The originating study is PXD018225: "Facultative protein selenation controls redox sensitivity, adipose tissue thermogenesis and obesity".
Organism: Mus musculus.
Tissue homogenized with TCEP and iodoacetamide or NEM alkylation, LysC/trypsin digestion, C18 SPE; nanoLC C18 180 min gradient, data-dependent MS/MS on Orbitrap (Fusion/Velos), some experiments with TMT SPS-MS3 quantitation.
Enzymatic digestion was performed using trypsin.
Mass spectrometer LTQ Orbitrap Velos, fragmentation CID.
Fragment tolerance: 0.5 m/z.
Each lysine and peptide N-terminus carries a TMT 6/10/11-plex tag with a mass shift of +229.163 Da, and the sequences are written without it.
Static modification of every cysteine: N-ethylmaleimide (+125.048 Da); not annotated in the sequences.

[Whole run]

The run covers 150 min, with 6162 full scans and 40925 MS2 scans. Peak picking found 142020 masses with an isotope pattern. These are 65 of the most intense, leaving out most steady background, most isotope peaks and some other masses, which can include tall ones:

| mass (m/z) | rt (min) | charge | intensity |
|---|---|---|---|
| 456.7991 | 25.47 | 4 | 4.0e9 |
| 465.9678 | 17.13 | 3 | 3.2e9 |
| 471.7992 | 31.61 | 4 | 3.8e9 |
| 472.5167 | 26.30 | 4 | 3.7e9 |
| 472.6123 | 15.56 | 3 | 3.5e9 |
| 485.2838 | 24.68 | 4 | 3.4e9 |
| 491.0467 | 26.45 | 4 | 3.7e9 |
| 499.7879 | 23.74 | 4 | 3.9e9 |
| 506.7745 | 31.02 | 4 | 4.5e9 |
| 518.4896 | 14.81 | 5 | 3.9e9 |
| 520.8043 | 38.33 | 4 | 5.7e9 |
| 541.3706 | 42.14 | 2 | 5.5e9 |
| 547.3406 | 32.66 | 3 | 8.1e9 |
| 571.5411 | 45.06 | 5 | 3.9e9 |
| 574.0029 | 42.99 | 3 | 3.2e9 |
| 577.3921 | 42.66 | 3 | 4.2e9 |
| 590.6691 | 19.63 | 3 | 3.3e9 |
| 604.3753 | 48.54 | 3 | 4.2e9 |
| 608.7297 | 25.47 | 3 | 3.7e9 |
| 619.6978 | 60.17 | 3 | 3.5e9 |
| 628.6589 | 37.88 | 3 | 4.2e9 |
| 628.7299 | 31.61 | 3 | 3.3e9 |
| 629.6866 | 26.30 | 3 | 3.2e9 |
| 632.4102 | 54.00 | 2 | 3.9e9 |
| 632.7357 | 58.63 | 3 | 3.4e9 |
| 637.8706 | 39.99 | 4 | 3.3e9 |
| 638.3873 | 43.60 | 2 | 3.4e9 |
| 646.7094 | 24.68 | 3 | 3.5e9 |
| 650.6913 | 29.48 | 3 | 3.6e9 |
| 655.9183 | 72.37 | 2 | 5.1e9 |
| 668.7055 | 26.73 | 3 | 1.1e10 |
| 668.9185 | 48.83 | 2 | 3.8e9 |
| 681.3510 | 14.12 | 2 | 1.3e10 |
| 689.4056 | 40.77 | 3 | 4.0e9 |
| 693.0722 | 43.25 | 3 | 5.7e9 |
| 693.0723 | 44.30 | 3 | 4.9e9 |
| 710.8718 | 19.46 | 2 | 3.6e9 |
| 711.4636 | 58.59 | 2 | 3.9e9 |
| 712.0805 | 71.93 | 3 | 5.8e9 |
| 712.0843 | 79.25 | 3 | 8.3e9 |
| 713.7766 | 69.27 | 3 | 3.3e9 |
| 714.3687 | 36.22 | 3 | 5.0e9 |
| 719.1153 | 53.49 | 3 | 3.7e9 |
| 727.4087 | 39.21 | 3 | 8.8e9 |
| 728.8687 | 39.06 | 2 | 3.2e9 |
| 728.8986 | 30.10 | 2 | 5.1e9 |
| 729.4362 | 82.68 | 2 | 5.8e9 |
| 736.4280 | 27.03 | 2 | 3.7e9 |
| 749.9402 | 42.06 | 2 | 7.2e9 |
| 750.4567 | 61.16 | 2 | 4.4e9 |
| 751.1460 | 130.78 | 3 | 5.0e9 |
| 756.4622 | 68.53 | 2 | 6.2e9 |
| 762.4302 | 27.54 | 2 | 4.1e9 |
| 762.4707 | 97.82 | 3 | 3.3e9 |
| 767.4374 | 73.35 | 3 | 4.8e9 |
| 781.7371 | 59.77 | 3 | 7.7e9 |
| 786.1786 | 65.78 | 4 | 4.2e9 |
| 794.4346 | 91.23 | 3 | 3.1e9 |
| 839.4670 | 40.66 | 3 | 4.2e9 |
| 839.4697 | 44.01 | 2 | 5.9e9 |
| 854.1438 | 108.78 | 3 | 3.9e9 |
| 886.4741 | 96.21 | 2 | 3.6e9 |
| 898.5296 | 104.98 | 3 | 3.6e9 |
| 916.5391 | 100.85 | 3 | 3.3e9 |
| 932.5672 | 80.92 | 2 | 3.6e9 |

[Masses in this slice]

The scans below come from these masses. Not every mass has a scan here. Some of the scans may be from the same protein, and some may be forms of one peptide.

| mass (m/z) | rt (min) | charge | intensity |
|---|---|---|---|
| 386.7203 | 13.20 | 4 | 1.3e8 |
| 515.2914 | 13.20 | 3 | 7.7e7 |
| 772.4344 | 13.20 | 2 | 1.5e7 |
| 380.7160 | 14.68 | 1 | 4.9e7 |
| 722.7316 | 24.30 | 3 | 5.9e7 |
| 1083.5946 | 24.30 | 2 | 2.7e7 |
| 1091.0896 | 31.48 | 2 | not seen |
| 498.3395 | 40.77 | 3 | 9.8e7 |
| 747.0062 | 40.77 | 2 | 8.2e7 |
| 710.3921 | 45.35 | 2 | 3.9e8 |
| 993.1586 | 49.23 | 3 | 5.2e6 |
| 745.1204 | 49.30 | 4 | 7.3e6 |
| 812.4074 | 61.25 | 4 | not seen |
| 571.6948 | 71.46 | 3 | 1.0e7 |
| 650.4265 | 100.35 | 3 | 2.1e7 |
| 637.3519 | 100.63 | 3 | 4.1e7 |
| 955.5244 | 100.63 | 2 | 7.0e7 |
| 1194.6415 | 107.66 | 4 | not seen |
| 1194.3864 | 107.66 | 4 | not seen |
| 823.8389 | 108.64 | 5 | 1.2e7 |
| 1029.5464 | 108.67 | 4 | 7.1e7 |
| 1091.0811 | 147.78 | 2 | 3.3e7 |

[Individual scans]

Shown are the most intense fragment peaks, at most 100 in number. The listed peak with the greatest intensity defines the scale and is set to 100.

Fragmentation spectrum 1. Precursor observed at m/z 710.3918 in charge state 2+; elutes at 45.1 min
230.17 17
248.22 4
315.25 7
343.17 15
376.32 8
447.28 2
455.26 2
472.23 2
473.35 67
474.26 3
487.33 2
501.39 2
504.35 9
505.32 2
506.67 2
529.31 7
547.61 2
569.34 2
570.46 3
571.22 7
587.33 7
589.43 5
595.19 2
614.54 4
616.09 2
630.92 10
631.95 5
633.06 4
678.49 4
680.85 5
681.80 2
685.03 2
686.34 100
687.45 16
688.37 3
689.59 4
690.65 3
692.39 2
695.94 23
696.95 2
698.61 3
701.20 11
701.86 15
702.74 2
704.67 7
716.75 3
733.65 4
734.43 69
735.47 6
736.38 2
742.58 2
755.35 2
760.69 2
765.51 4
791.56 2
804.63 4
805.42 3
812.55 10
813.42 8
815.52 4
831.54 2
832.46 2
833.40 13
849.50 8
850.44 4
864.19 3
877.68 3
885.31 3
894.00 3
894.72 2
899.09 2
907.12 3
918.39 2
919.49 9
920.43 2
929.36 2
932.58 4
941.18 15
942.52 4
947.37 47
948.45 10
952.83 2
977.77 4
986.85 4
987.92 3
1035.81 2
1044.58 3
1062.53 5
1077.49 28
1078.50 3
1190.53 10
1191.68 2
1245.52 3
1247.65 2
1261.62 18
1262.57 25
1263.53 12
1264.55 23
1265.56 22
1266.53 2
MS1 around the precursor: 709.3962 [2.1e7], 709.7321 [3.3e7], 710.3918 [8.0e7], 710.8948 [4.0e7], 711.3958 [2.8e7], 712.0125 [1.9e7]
Possible peptides:
1) LCDFNPK (near certain, 99%)
Peaks accounted for: a(1) at 315.25; b(1) at 343.17; y(1) at 376.32; y(2)-18 at 455.26; y(2) at 473.35; y(2) isotope at 474.26; y(3)-18 at 569.34; b(2) at 571.22; y(3) at 587.33; b(3) at 686.34; b(3) isotope at 687.45; prec-18^2+ at 701.20; y(4) at 734.43; y(4) isotope at 735.47; y(5)-17 at 832.46; b(4) at 833.40; y(5) at 849.50; y(5) isotope at 850.44; a(5) at 919.49; b(5) at 947.37; b(5) isotope at 948.45; b(6) at 1044.58; y(6) at 1077.49; y(6) isotope at 1078.50

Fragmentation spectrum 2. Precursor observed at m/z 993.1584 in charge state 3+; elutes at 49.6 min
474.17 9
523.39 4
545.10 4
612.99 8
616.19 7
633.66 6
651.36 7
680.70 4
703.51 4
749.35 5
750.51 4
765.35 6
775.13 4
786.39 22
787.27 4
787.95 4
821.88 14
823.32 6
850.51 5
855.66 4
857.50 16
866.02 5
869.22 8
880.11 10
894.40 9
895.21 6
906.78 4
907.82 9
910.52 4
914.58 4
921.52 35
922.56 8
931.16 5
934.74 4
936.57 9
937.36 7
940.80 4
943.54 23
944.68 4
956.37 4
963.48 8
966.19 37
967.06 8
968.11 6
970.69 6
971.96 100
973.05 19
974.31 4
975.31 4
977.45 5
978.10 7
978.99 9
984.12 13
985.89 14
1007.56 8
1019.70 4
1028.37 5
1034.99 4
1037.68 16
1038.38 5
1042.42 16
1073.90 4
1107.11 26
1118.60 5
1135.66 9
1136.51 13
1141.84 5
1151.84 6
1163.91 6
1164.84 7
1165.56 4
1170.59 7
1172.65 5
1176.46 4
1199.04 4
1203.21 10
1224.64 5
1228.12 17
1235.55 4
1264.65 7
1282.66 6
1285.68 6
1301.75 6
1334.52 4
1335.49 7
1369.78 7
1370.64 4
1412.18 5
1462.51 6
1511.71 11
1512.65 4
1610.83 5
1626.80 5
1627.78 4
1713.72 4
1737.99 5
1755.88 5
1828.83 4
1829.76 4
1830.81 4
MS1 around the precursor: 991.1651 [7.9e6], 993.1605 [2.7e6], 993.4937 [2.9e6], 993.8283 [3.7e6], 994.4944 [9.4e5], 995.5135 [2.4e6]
Possible peptides:
1) CRPSLPSESMEAAQELENQM[+15.9949]K (near certain, 99%)
Peaks accounted for: y(2) at 523.39; b(8)^2+ at 612.99; y(3) at 651.36; y(4) at 765.35; b(11)^2+ at 786.39; b(12)^2+ at 821.88; b(13)^2+ at 857.50; y(5) at 894.40; y(5) isotope at 895.21; b(14)^2+ at 921.52; b(15)^2+ or y(15)^2+ at 985.89; y(6) at 1007.56; b(16)^2+ at 1042.42; b(17)^2+ at 1107.11; y(7)-18 at 1118.60; y(7) at 1136.51; b(8) at 1224.64; b(19)^2+ at 1228.12; y(8) at 1264.65; b(20)^2+ at 1301.75; b(13) at 1713.72

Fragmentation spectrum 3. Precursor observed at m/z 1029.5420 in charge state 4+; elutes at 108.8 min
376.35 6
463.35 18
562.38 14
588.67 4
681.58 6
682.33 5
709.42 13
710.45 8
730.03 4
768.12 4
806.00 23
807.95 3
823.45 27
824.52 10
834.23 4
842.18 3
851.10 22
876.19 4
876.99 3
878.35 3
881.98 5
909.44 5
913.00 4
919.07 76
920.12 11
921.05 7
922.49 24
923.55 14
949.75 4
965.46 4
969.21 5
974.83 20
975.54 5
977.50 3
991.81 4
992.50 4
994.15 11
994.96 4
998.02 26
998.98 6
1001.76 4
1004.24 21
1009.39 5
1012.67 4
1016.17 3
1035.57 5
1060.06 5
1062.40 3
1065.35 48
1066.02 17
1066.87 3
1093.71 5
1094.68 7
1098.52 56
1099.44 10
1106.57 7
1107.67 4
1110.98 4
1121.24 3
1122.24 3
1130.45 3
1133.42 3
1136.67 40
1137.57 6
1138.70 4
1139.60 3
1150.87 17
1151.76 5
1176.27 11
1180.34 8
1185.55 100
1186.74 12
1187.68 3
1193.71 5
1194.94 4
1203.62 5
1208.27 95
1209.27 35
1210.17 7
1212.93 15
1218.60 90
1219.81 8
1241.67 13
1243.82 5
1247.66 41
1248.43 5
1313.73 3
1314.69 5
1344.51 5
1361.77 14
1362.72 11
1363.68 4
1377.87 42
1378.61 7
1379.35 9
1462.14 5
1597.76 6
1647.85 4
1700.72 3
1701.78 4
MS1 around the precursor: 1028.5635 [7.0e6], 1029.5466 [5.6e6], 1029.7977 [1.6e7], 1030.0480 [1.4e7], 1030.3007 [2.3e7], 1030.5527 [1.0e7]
Possible peptides:
1) KQGSTTDNACHLFAELDPNQPASAIVNFVSK (near certain, 99%)
Peaks accounted for: y(1) at 376.35; y(2) at 463.35; y(3) at 562.38; y(4) at 709.42; b(17)^3+ at 806.00; y(5) at 823.45; y(5) isotope at 824.52; y(14)^2+ at 851.10; y(22)^3+ or b(20)^3+ at 919.07; y(6) at 922.49; y(6) isotope at 923.55; b(13)^2+ at 994.15; y(7) at 1035.57; y(18)^2+ or b(25)^3+ at 1065.35; b(26)^3+ at 1098.52; y(8) at 1106.57; y(8) isotope at 1107.67; b(27)^3+ at 1136.67; b(16)^2+ at 1150.87; b(28)^3+ at 1185.55; y(9) at 1193.71; b(17)^2+ at 1208.27; b(29)^3+ at 1218.60; b(19)^2+ at 1313.73; y(11) or b(9) at 1361.77; y(22)^2+ or b(20)^2+ at 1377.87; y(29)^2+ at 1700.72

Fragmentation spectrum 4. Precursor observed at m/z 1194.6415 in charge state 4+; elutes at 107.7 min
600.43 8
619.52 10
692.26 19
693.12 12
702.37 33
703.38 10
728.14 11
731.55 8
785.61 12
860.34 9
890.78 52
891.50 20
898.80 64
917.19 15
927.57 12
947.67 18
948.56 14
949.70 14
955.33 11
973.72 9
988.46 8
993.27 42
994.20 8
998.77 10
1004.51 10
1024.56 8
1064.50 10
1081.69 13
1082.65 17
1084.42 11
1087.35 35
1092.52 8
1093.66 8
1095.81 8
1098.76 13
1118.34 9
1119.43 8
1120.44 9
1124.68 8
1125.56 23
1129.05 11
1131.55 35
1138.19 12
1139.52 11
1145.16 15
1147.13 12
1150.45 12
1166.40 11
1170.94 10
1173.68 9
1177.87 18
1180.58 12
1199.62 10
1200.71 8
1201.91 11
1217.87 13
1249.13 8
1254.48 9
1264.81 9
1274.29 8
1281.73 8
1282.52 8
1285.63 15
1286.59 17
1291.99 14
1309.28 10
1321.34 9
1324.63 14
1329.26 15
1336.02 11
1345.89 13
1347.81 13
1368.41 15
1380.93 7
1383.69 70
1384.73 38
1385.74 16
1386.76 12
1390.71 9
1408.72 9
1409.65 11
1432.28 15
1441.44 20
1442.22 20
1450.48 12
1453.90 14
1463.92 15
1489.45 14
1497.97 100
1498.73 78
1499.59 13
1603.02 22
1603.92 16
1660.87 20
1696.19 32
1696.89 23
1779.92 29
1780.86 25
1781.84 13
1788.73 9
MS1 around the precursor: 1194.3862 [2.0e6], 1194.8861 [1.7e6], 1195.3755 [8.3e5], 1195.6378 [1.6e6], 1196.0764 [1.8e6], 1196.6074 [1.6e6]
Possible peptides:
1) GQSTVPPCTASPEPVKAAEQMSTLPIDAPSPLENLEQK picked at isotope +2 (likely, 70%)
2) GQ[+0.9840]STVPPCTASPEPVKAAEQMSTLPIDAPSPLENLEQK picked at isotope +1 (long shot, 10%)
3) none of these (long shot, 20%)
Either deamidation, or the instrument picked a heavier isotope.
Peaks accounted for (top candidate): y(8)^2+ at 600.43; b(5) at 702.37; b(5) isotope at 703.38; y(12)^2+ at 785.61; y(5) at 860.34; y(14)^2+ at 890.78; y(16)-18^2+ at 988.46; b(8) at 1124.68; y(8) at 1199.62; y(8) isotope at 1200.71; b(19)^2+ at 1217.87; b(20)^2+ at 1281.73; y(9) at 1286.59; y(10) or b(11) at 1383.69; b(22)^2+ at 1390.71; b(23)^2+ at 1441.44; b(24)^2+ at 1497.97; b(26)^2+ at 1603.02; y(27)^2+ or b(28)^2+ at 1696.19; y(14) at 1779.92; y(14) isotope at 1780.86

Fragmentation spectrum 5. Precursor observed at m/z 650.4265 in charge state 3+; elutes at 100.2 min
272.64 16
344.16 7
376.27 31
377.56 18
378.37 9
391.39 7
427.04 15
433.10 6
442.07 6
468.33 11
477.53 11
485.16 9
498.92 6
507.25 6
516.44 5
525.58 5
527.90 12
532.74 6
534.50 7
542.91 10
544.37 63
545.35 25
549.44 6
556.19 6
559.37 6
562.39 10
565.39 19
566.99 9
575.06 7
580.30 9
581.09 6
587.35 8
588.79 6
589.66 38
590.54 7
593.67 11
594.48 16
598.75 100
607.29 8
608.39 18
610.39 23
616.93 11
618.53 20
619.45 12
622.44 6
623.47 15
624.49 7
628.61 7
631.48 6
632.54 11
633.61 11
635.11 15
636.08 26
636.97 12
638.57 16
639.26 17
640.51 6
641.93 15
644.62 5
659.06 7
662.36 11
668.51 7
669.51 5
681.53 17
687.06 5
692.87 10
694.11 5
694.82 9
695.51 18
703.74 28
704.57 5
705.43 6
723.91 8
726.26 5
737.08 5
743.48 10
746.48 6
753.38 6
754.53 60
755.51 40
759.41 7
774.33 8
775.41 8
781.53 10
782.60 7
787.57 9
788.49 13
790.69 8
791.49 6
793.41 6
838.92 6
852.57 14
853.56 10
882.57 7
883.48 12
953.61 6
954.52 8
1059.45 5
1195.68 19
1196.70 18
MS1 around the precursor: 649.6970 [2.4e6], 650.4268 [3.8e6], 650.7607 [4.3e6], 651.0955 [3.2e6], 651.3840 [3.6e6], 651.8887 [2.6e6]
Possible peptides:
1) LLVILATNQPLPAK (near certain, 99%)
Peaks accounted for: y(3)^2+ at 272.64; y(1) at 376.27; b(7)-18^2+ at 468.33; b(7)^2+ at 477.53; y(7)^2+ at 498.92; b(8)^2+ at 534.50; y(3) at 544.37; y(3) isotope at 545.35; y(8)^2+ at 549.44; b(9)-18^2+ at 589.66; b(9)^2+ at 598.75; b(4) at 668.51; b(11)^2+ at 703.74; y(5) at 754.53; b(5) at 781.53; b(13)^2+ at 787.57; b(6) at 852.57; b(6) isotope at 853.56; y(6) at 882.57; b(7) at 953.61; b(9) at 1195.68; b(9) isotope at 1196.70

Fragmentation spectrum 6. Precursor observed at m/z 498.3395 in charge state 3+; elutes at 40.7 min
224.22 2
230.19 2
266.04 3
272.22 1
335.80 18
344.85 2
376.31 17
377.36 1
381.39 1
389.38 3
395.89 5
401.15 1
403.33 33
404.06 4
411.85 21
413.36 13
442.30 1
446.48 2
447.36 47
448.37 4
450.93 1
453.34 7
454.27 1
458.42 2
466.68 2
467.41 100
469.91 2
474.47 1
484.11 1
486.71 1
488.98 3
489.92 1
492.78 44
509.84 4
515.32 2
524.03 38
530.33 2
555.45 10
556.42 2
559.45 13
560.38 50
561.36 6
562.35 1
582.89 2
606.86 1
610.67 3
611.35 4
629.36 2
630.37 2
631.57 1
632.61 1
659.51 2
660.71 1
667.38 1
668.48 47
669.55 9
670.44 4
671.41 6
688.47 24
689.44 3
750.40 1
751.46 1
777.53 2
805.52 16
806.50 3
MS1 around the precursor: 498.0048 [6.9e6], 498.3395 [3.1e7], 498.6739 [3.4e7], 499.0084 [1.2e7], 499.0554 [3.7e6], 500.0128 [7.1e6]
Possible peptides:
1) VLLLHQLAK (near certain, 99%)
Peaks accounted for: y(2)^2+ at 224.22; y(4)^2+ at 344.85; y(1) at 376.31; y(1) isotope at 377.36; b(5)^2+ at 403.33; y(5)^2+ at 413.36; y(2) at 447.36; y(2) isotope at 448.37; b(6)-18^2+ at 458.42; b(6)^2+ at 467.41; b(7)^2+ at 524.03; b(3) at 555.45; b(3) isotope at 556.42; b(8)^2+ at 559.45; y(3) at 560.38; y(3) isotope at 561.36; b(4) at 668.48; b(4) isotope at 669.55; y(4)-17 at 671.41; y(4) at 688.47; y(4) isotope at 689.44; b(5) at 805.52; b(5) isotope at 806.50

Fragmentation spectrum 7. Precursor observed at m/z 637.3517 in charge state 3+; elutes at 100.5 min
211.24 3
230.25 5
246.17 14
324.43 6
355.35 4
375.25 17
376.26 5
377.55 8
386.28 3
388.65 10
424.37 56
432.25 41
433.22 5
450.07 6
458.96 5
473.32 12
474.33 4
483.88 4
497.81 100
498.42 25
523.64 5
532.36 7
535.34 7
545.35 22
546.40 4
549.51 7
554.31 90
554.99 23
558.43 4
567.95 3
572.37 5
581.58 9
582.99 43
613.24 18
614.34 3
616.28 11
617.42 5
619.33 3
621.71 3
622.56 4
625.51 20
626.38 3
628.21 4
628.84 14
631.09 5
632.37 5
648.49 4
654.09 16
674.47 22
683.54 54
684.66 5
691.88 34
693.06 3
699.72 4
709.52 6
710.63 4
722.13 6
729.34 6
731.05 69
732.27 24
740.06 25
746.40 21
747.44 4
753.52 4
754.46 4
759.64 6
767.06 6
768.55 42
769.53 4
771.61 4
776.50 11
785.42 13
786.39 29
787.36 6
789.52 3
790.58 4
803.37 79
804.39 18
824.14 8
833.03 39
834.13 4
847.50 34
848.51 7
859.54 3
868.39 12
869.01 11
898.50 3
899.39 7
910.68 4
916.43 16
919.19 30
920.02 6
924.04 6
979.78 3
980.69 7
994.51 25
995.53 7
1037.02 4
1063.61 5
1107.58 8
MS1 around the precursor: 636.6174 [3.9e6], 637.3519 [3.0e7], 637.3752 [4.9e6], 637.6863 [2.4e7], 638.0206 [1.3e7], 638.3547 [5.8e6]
Possible peptides:
1) SAFLQAFLGNSLGEAR (near certain, 99%)
Peaks accounted for: y(2) at 246.17; y(3) at 375.25; y(3) isotope at 376.26; b(6)^2+ at 424.37; y(4) at 432.25; y(4) isotope at 433.22; b(7)^2+ at 497.81; y(10)^2+ at 532.36; b(3) at 535.34; y(5) at 545.35; y(5) isotope at 546.40; b(8)^2+ at 554.31; y(11)^2+ at 567.95; b(9)^2+ at 582.99; y(6) at 632.37; b(4) at 648.49; b(11)-18^2+ at 674.47; b(11)^2+ at 683.54; y(7)-17 at 729.34; b(12)-18^2+ at 731.05; b(12)^2+ at 740.06; y(7) at 746.40; y(7) isotope at 747.44; b(13)^2+ at 768.55; b(5) at 776.50; y(8)-18 at 785.42; y(8)-17 at 786.39; y(8)-17 isotope at 787.36; y(8) at 803.37; y(8) isotope at 804.39; b(14)-18^2+ at 824.14; b(14)^2+ at 833.03; b(6) at 847.50; b(6) isotope at 848.51; b(15)^2+ at 868.39; y(9) at 916.43; b(7) at 994.51; b(7) isotope at 995.53; y(10) at 1063.61; b(8) at 1107.58

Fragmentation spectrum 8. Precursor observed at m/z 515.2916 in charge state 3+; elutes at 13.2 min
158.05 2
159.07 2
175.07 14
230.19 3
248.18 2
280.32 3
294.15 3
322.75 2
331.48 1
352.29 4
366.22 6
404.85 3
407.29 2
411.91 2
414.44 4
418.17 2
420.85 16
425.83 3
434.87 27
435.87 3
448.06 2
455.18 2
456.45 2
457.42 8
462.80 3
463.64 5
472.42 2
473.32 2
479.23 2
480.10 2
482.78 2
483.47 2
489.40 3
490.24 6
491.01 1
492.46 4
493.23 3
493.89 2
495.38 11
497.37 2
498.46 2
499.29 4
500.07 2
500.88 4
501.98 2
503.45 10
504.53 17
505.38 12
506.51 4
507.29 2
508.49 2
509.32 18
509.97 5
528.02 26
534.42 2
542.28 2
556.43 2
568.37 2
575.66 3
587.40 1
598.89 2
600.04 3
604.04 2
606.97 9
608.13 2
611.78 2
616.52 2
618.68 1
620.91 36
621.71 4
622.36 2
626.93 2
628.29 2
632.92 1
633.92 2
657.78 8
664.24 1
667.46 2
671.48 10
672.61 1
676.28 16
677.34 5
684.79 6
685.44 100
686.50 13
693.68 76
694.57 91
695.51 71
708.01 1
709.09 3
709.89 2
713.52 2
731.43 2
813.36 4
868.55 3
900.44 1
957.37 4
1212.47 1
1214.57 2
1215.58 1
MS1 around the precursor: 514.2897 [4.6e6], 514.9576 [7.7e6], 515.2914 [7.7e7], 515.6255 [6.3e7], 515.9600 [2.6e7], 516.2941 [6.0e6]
Possible peptides:
1) KGSHWWER (near certain, 99%)
Peaks accounted for: y(1) at 175.07; b(1)^2+ at 294.15; b(2)^2+ at 322.75; b(3)^2+ at 366.22; b(4)^2+ at 434.87; y(7)^2+ at 479.23; y(3) at 490.24; prec-18^3+ at 509.32; b(5)^2+ at 528.02; b(6)^2+ at 620.91; y(4) at 676.28; y(4) isotope at 677.34; b(7)^2+ at 685.44; y(5) at 813.36; b(4) at 868.55; y(7) at 957.37

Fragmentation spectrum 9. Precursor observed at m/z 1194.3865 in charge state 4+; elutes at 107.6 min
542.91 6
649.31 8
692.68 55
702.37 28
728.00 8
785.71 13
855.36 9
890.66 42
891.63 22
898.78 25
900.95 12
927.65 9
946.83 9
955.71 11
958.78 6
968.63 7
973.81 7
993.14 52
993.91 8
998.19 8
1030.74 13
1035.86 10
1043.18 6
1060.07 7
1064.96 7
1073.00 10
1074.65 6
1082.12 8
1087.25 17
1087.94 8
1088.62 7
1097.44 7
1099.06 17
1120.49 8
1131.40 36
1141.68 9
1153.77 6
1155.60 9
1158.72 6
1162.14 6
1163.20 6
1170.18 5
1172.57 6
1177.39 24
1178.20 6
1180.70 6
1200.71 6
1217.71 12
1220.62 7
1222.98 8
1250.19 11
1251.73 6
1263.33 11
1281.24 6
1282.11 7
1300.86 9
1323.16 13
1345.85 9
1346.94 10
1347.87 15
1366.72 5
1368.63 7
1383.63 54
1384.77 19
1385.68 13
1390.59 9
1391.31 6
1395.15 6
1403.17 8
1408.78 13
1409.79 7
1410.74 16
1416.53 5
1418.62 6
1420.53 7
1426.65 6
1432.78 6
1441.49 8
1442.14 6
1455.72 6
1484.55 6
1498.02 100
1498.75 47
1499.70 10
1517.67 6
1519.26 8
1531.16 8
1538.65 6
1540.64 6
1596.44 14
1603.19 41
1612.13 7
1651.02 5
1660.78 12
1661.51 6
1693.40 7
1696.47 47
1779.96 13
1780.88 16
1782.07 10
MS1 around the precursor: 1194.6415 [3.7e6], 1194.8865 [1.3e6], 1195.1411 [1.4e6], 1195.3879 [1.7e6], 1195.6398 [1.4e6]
Possible peptides:
1) GQSTVPPCTASPEPVKAAEQMSTLPIDAPSPLENLEQK picked at isotope +1 (long shot, 35%)
2) GQSTVPPCTASPEPVKAAEQMSTLPIDAPSPLEN[+0.9840]LEQK (long shot, 20%)
3) GQSTVPPCTASPEPVKAAEQMSTLPIDAPSPLENLEQ[+0.9840]K (long shot, 5%)
4) none of these (toss-up, 40%)
Either deamidation, or the instrument picked a heavier isotope.
Peaks accounted for (top candidate): y(10)^2+ or b(11)^2+ at 692.68; b(5) at 702.37; y(11)^2+ at 728.00; y(12)^2+ at 785.71; y(14)^2+ at 890.66; b(16)^2+ at 1082.12; y(27)^3+ at 1131.40; b(19)^2+ at 1217.71; y(10) or b(11) at 1383.63; b(22)^2+ at 1390.59; b(23)^2+ at 1441.49; b(24)^2+ at 1498.02; b(26)^2+ at 1603.19; b(27)^2+ at 1660.78; y(14) at 1779.96; y(14) isotope at 1780.88

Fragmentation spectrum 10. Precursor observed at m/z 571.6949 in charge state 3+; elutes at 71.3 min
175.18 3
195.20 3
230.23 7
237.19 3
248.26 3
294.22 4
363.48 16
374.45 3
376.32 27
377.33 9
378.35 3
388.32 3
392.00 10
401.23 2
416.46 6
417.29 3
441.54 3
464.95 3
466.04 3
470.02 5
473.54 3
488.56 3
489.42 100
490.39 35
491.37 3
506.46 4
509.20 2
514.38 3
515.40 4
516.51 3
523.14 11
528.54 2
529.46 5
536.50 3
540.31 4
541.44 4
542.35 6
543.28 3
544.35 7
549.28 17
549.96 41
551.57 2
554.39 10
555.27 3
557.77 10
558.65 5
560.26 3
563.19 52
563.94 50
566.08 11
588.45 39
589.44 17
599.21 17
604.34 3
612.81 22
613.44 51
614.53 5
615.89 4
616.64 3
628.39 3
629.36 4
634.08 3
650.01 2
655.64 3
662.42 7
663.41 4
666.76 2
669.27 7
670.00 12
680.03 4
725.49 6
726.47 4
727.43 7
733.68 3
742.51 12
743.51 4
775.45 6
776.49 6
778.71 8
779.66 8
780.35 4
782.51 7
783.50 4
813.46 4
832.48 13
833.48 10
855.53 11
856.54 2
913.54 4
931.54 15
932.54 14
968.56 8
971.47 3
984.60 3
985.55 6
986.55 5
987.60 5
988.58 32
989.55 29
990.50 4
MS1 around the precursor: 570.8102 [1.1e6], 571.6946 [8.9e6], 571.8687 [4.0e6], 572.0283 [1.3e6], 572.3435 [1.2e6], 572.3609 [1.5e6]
Possible peptides:
1) WFVLGVGHVIK (near certain, 99%)
Peaks accounted for: y(4)^2+ at 363.48; y(1) at 376.32; y(1) isotope at 377.33; y(5)^2+ at 392.00; y(2) at 489.42; y(2) isotope at 490.39; b(8)-18^2+ at 554.39; b(8)^2+ or b(2) at 563.19; prec-18^3+ at 566.08; y(3) at 588.45; y(3) isotope at 589.44; b(9)^2+ at 612.81; b(3) at 662.42; b(3) isotope at 663.41; y(4) at 725.49; y(4) isotope at 726.47; b(4) at 775.45; y(5) at 782.51; y(5) isotope at 783.50; b(5) at 832.48; b(6) at 931.54; b(7) at 988.58

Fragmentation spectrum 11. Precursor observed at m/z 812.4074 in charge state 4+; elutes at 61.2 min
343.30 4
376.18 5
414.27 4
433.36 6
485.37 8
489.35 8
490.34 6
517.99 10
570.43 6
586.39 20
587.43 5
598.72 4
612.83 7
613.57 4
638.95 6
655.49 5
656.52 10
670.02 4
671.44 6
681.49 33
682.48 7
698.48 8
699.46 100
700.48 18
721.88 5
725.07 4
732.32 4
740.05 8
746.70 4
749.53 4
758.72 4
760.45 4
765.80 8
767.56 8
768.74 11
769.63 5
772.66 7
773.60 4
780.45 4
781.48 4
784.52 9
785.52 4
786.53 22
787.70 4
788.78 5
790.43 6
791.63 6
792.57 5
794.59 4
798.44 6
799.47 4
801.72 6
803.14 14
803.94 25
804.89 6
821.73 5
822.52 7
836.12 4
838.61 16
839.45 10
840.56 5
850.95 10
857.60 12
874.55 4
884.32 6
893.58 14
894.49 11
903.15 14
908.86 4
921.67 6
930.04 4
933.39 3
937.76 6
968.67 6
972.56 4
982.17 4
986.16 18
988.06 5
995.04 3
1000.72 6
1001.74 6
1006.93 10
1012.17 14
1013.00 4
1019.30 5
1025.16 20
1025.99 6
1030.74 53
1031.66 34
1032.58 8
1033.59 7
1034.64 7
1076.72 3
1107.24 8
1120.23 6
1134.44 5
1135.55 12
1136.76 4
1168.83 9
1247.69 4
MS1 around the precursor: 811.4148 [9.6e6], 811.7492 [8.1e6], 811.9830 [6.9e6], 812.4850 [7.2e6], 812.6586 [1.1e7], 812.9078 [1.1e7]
Against scan 2, the neutral mass is about 269.15 Da heavier. The peaks in common include scan 2's b(11)^2+, b(13)^2+ and b(17)^2+.
Possible peptides:
1) CRPSLPSESMEAAQELENQMKER (near certain, 99%)
Peaks accounted for: y(6)^2+ at 517.99; a(2) at 586.39; b(9)^2+ at 656.52; b(11)^2+ at 786.53; b(4) at 798.44; y(11)^2+ at 803.14; y(12)^2+ at 838.61; b(13)^2+ at 857.60; b(5)-18 at 893.58; y(13)^2+ at 903.15; b(15)^2+ at 986.16; y(15)^2+ at 1012.17; b(22)^3+ at 1025.16; b(17)^2+ at 1107.24; y(18)^2+ at 1168.83

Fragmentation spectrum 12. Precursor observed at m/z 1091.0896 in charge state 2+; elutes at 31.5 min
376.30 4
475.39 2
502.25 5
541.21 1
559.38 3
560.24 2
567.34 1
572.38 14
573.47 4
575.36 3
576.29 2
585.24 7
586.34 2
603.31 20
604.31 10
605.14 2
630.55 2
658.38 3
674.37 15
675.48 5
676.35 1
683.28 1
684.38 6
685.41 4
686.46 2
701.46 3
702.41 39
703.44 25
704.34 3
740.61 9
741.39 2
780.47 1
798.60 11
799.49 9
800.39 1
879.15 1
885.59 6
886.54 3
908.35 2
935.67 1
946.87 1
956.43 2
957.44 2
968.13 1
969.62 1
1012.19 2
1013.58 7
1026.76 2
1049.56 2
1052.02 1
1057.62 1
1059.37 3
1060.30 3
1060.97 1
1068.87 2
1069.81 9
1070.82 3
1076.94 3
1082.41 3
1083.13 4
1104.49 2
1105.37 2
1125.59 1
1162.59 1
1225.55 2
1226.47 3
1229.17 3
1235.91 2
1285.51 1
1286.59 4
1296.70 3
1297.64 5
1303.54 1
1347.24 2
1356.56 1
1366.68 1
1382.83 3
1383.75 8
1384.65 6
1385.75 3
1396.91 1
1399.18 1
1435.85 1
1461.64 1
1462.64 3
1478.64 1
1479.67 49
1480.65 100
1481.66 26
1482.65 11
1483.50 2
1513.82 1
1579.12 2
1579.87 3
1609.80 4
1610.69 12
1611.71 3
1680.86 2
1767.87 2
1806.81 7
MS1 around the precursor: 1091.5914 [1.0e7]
Possible peptides:
1) GQSTVPPCTASPEPVK (near certain, 99%)
Peaks accounted for: y(1) at 376.30; b(3) at 502.25; y(3) at 572.38; y(3) isotope at 573.47; a(4) at 575.36; b(4)-18 at 585.24; b(4) at 603.31; b(4) isotope at 604.31; a(5) at 674.37; y(4) at 701.46; b(5) at 702.41; y(11)^2+ at 740.61; y(5) at 798.60; y(6) at 885.59; y(6) isotope at 886.54; y(7) at 956.43; b(10) at 1296.70; y(10) at 1382.83; b(11) at 1383.75; b(11) isotope at 1384.65; y(11) at 1479.67; b(12) at 1480.65; b(12) isotope at 1481.66; b(13) at 1609.80

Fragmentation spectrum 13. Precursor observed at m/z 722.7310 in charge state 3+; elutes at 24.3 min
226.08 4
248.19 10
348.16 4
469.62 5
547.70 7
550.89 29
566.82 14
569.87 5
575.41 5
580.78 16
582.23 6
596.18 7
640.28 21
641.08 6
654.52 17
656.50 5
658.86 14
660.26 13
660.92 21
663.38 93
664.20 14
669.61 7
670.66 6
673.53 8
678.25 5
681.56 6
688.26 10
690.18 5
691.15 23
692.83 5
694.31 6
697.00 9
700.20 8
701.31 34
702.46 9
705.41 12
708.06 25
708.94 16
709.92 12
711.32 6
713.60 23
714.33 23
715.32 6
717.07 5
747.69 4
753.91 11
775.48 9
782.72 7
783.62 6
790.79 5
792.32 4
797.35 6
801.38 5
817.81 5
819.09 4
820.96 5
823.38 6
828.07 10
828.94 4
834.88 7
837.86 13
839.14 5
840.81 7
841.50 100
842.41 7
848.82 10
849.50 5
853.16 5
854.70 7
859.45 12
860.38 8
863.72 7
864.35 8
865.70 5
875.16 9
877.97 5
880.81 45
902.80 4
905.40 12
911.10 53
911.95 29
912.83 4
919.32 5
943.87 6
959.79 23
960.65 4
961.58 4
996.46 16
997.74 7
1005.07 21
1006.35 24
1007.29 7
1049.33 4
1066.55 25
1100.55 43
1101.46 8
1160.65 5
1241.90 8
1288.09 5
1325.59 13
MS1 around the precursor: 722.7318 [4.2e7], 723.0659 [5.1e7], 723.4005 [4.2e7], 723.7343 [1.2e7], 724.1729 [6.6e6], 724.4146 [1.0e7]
Possible peptides:
1) VSPSIQPQPQSQPTSLSR (very likely, 90%)
Peaks accounted for: y(10)^2+ at 550.89; y(12)-18^2+ at 654.52; y(6) at 660.26; y(12)^2+ at 663.38; b(5) at 713.60; b(12)^2+ at 753.91; b(6) at 841.50; b(6) isotope at 842.41; b(17)^2+ at 996.46; b(8) at 1066.55; y(10) at 1100.55; y(10) isotope at 1101.46; y(12) at 1325.59

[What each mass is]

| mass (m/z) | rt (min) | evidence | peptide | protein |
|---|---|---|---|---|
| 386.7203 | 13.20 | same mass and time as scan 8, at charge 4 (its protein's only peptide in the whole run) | KGSHWWER | Hacd3 (rests on one peptide) |
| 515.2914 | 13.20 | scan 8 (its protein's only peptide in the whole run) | KGSHWWER | Hacd3 (rests on one peptide) |
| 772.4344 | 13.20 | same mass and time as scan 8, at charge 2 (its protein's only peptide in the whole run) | KGSHWWER | Hacd3 (rests on one peptide) |
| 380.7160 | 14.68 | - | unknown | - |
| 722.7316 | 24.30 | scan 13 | VSPSIQPQPQSQPTSLSR | Tns1 |
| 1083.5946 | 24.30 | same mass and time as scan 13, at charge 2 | VSPSIQPQPQSQPTSLSR | Tns1 |
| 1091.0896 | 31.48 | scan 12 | GQSTVPPCTASPEPVK | Map4 |
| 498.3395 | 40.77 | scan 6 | VLLLHQLAK | B3glct |
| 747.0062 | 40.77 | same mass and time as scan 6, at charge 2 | VLLLHQLAK | B3glct |
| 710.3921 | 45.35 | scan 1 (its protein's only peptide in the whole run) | LCDFNPK | Clta (or a close relative) (rests on one peptide) |
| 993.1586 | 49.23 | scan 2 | CRPSLPSESMEAAQELENQM[+15.9949]K | Tmem120a |
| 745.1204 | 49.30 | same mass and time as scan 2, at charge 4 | CRPSLPSESMEAAQELENQM[+15.9949]K | Tmem120a |
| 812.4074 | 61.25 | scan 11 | CRPSLPSESMEAAQELENQMKER | Tmem120a |
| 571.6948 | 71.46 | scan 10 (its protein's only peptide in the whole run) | WFVLGVGHVIK | Fkbp7 (rests on one peptide) |
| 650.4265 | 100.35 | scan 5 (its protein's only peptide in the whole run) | LLVILATNQPLPAK | Sil1 (rests on one peptide) |
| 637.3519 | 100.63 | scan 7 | SAFLQAFLGNSLGEAR | Rhot2 |
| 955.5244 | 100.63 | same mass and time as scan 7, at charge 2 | SAFLQAFLGNSLGEAR | Rhot2 |
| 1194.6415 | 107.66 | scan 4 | GQSTVPPCTASPEPVKAAEQMSTLPIDAPSPLENLEQK picked at isotope +2 (uncertain) | Map4, if the peptide is right |
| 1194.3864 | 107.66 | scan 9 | GQSTVPPCTASPEPVKAAEQMSTLPIDAPSPLENLEQK picked at isotope +1 (only a guess) | Map4, if the peptide is right |
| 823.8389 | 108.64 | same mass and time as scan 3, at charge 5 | KQGSTTDNACHLFAELDPNQPASAIVNFVSK | Tns1 |
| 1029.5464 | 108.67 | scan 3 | KQGSTTDNACHLFAELDPNQPASAIVNFVSK | Tns1 |
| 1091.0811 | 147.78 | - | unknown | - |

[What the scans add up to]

- Scans 2 and 11: 2 peptides of Transmembrane protein 120A (Tmem120a, Q8C1E7). These scans cover residues 68-90 of its 343 residues.
- Scans 3 and 13: 2 peptides of Tensin-1 (Tns1, E9Q0S6). These scans cover residues 153-170 and 1849-1879 of its 1888 residues.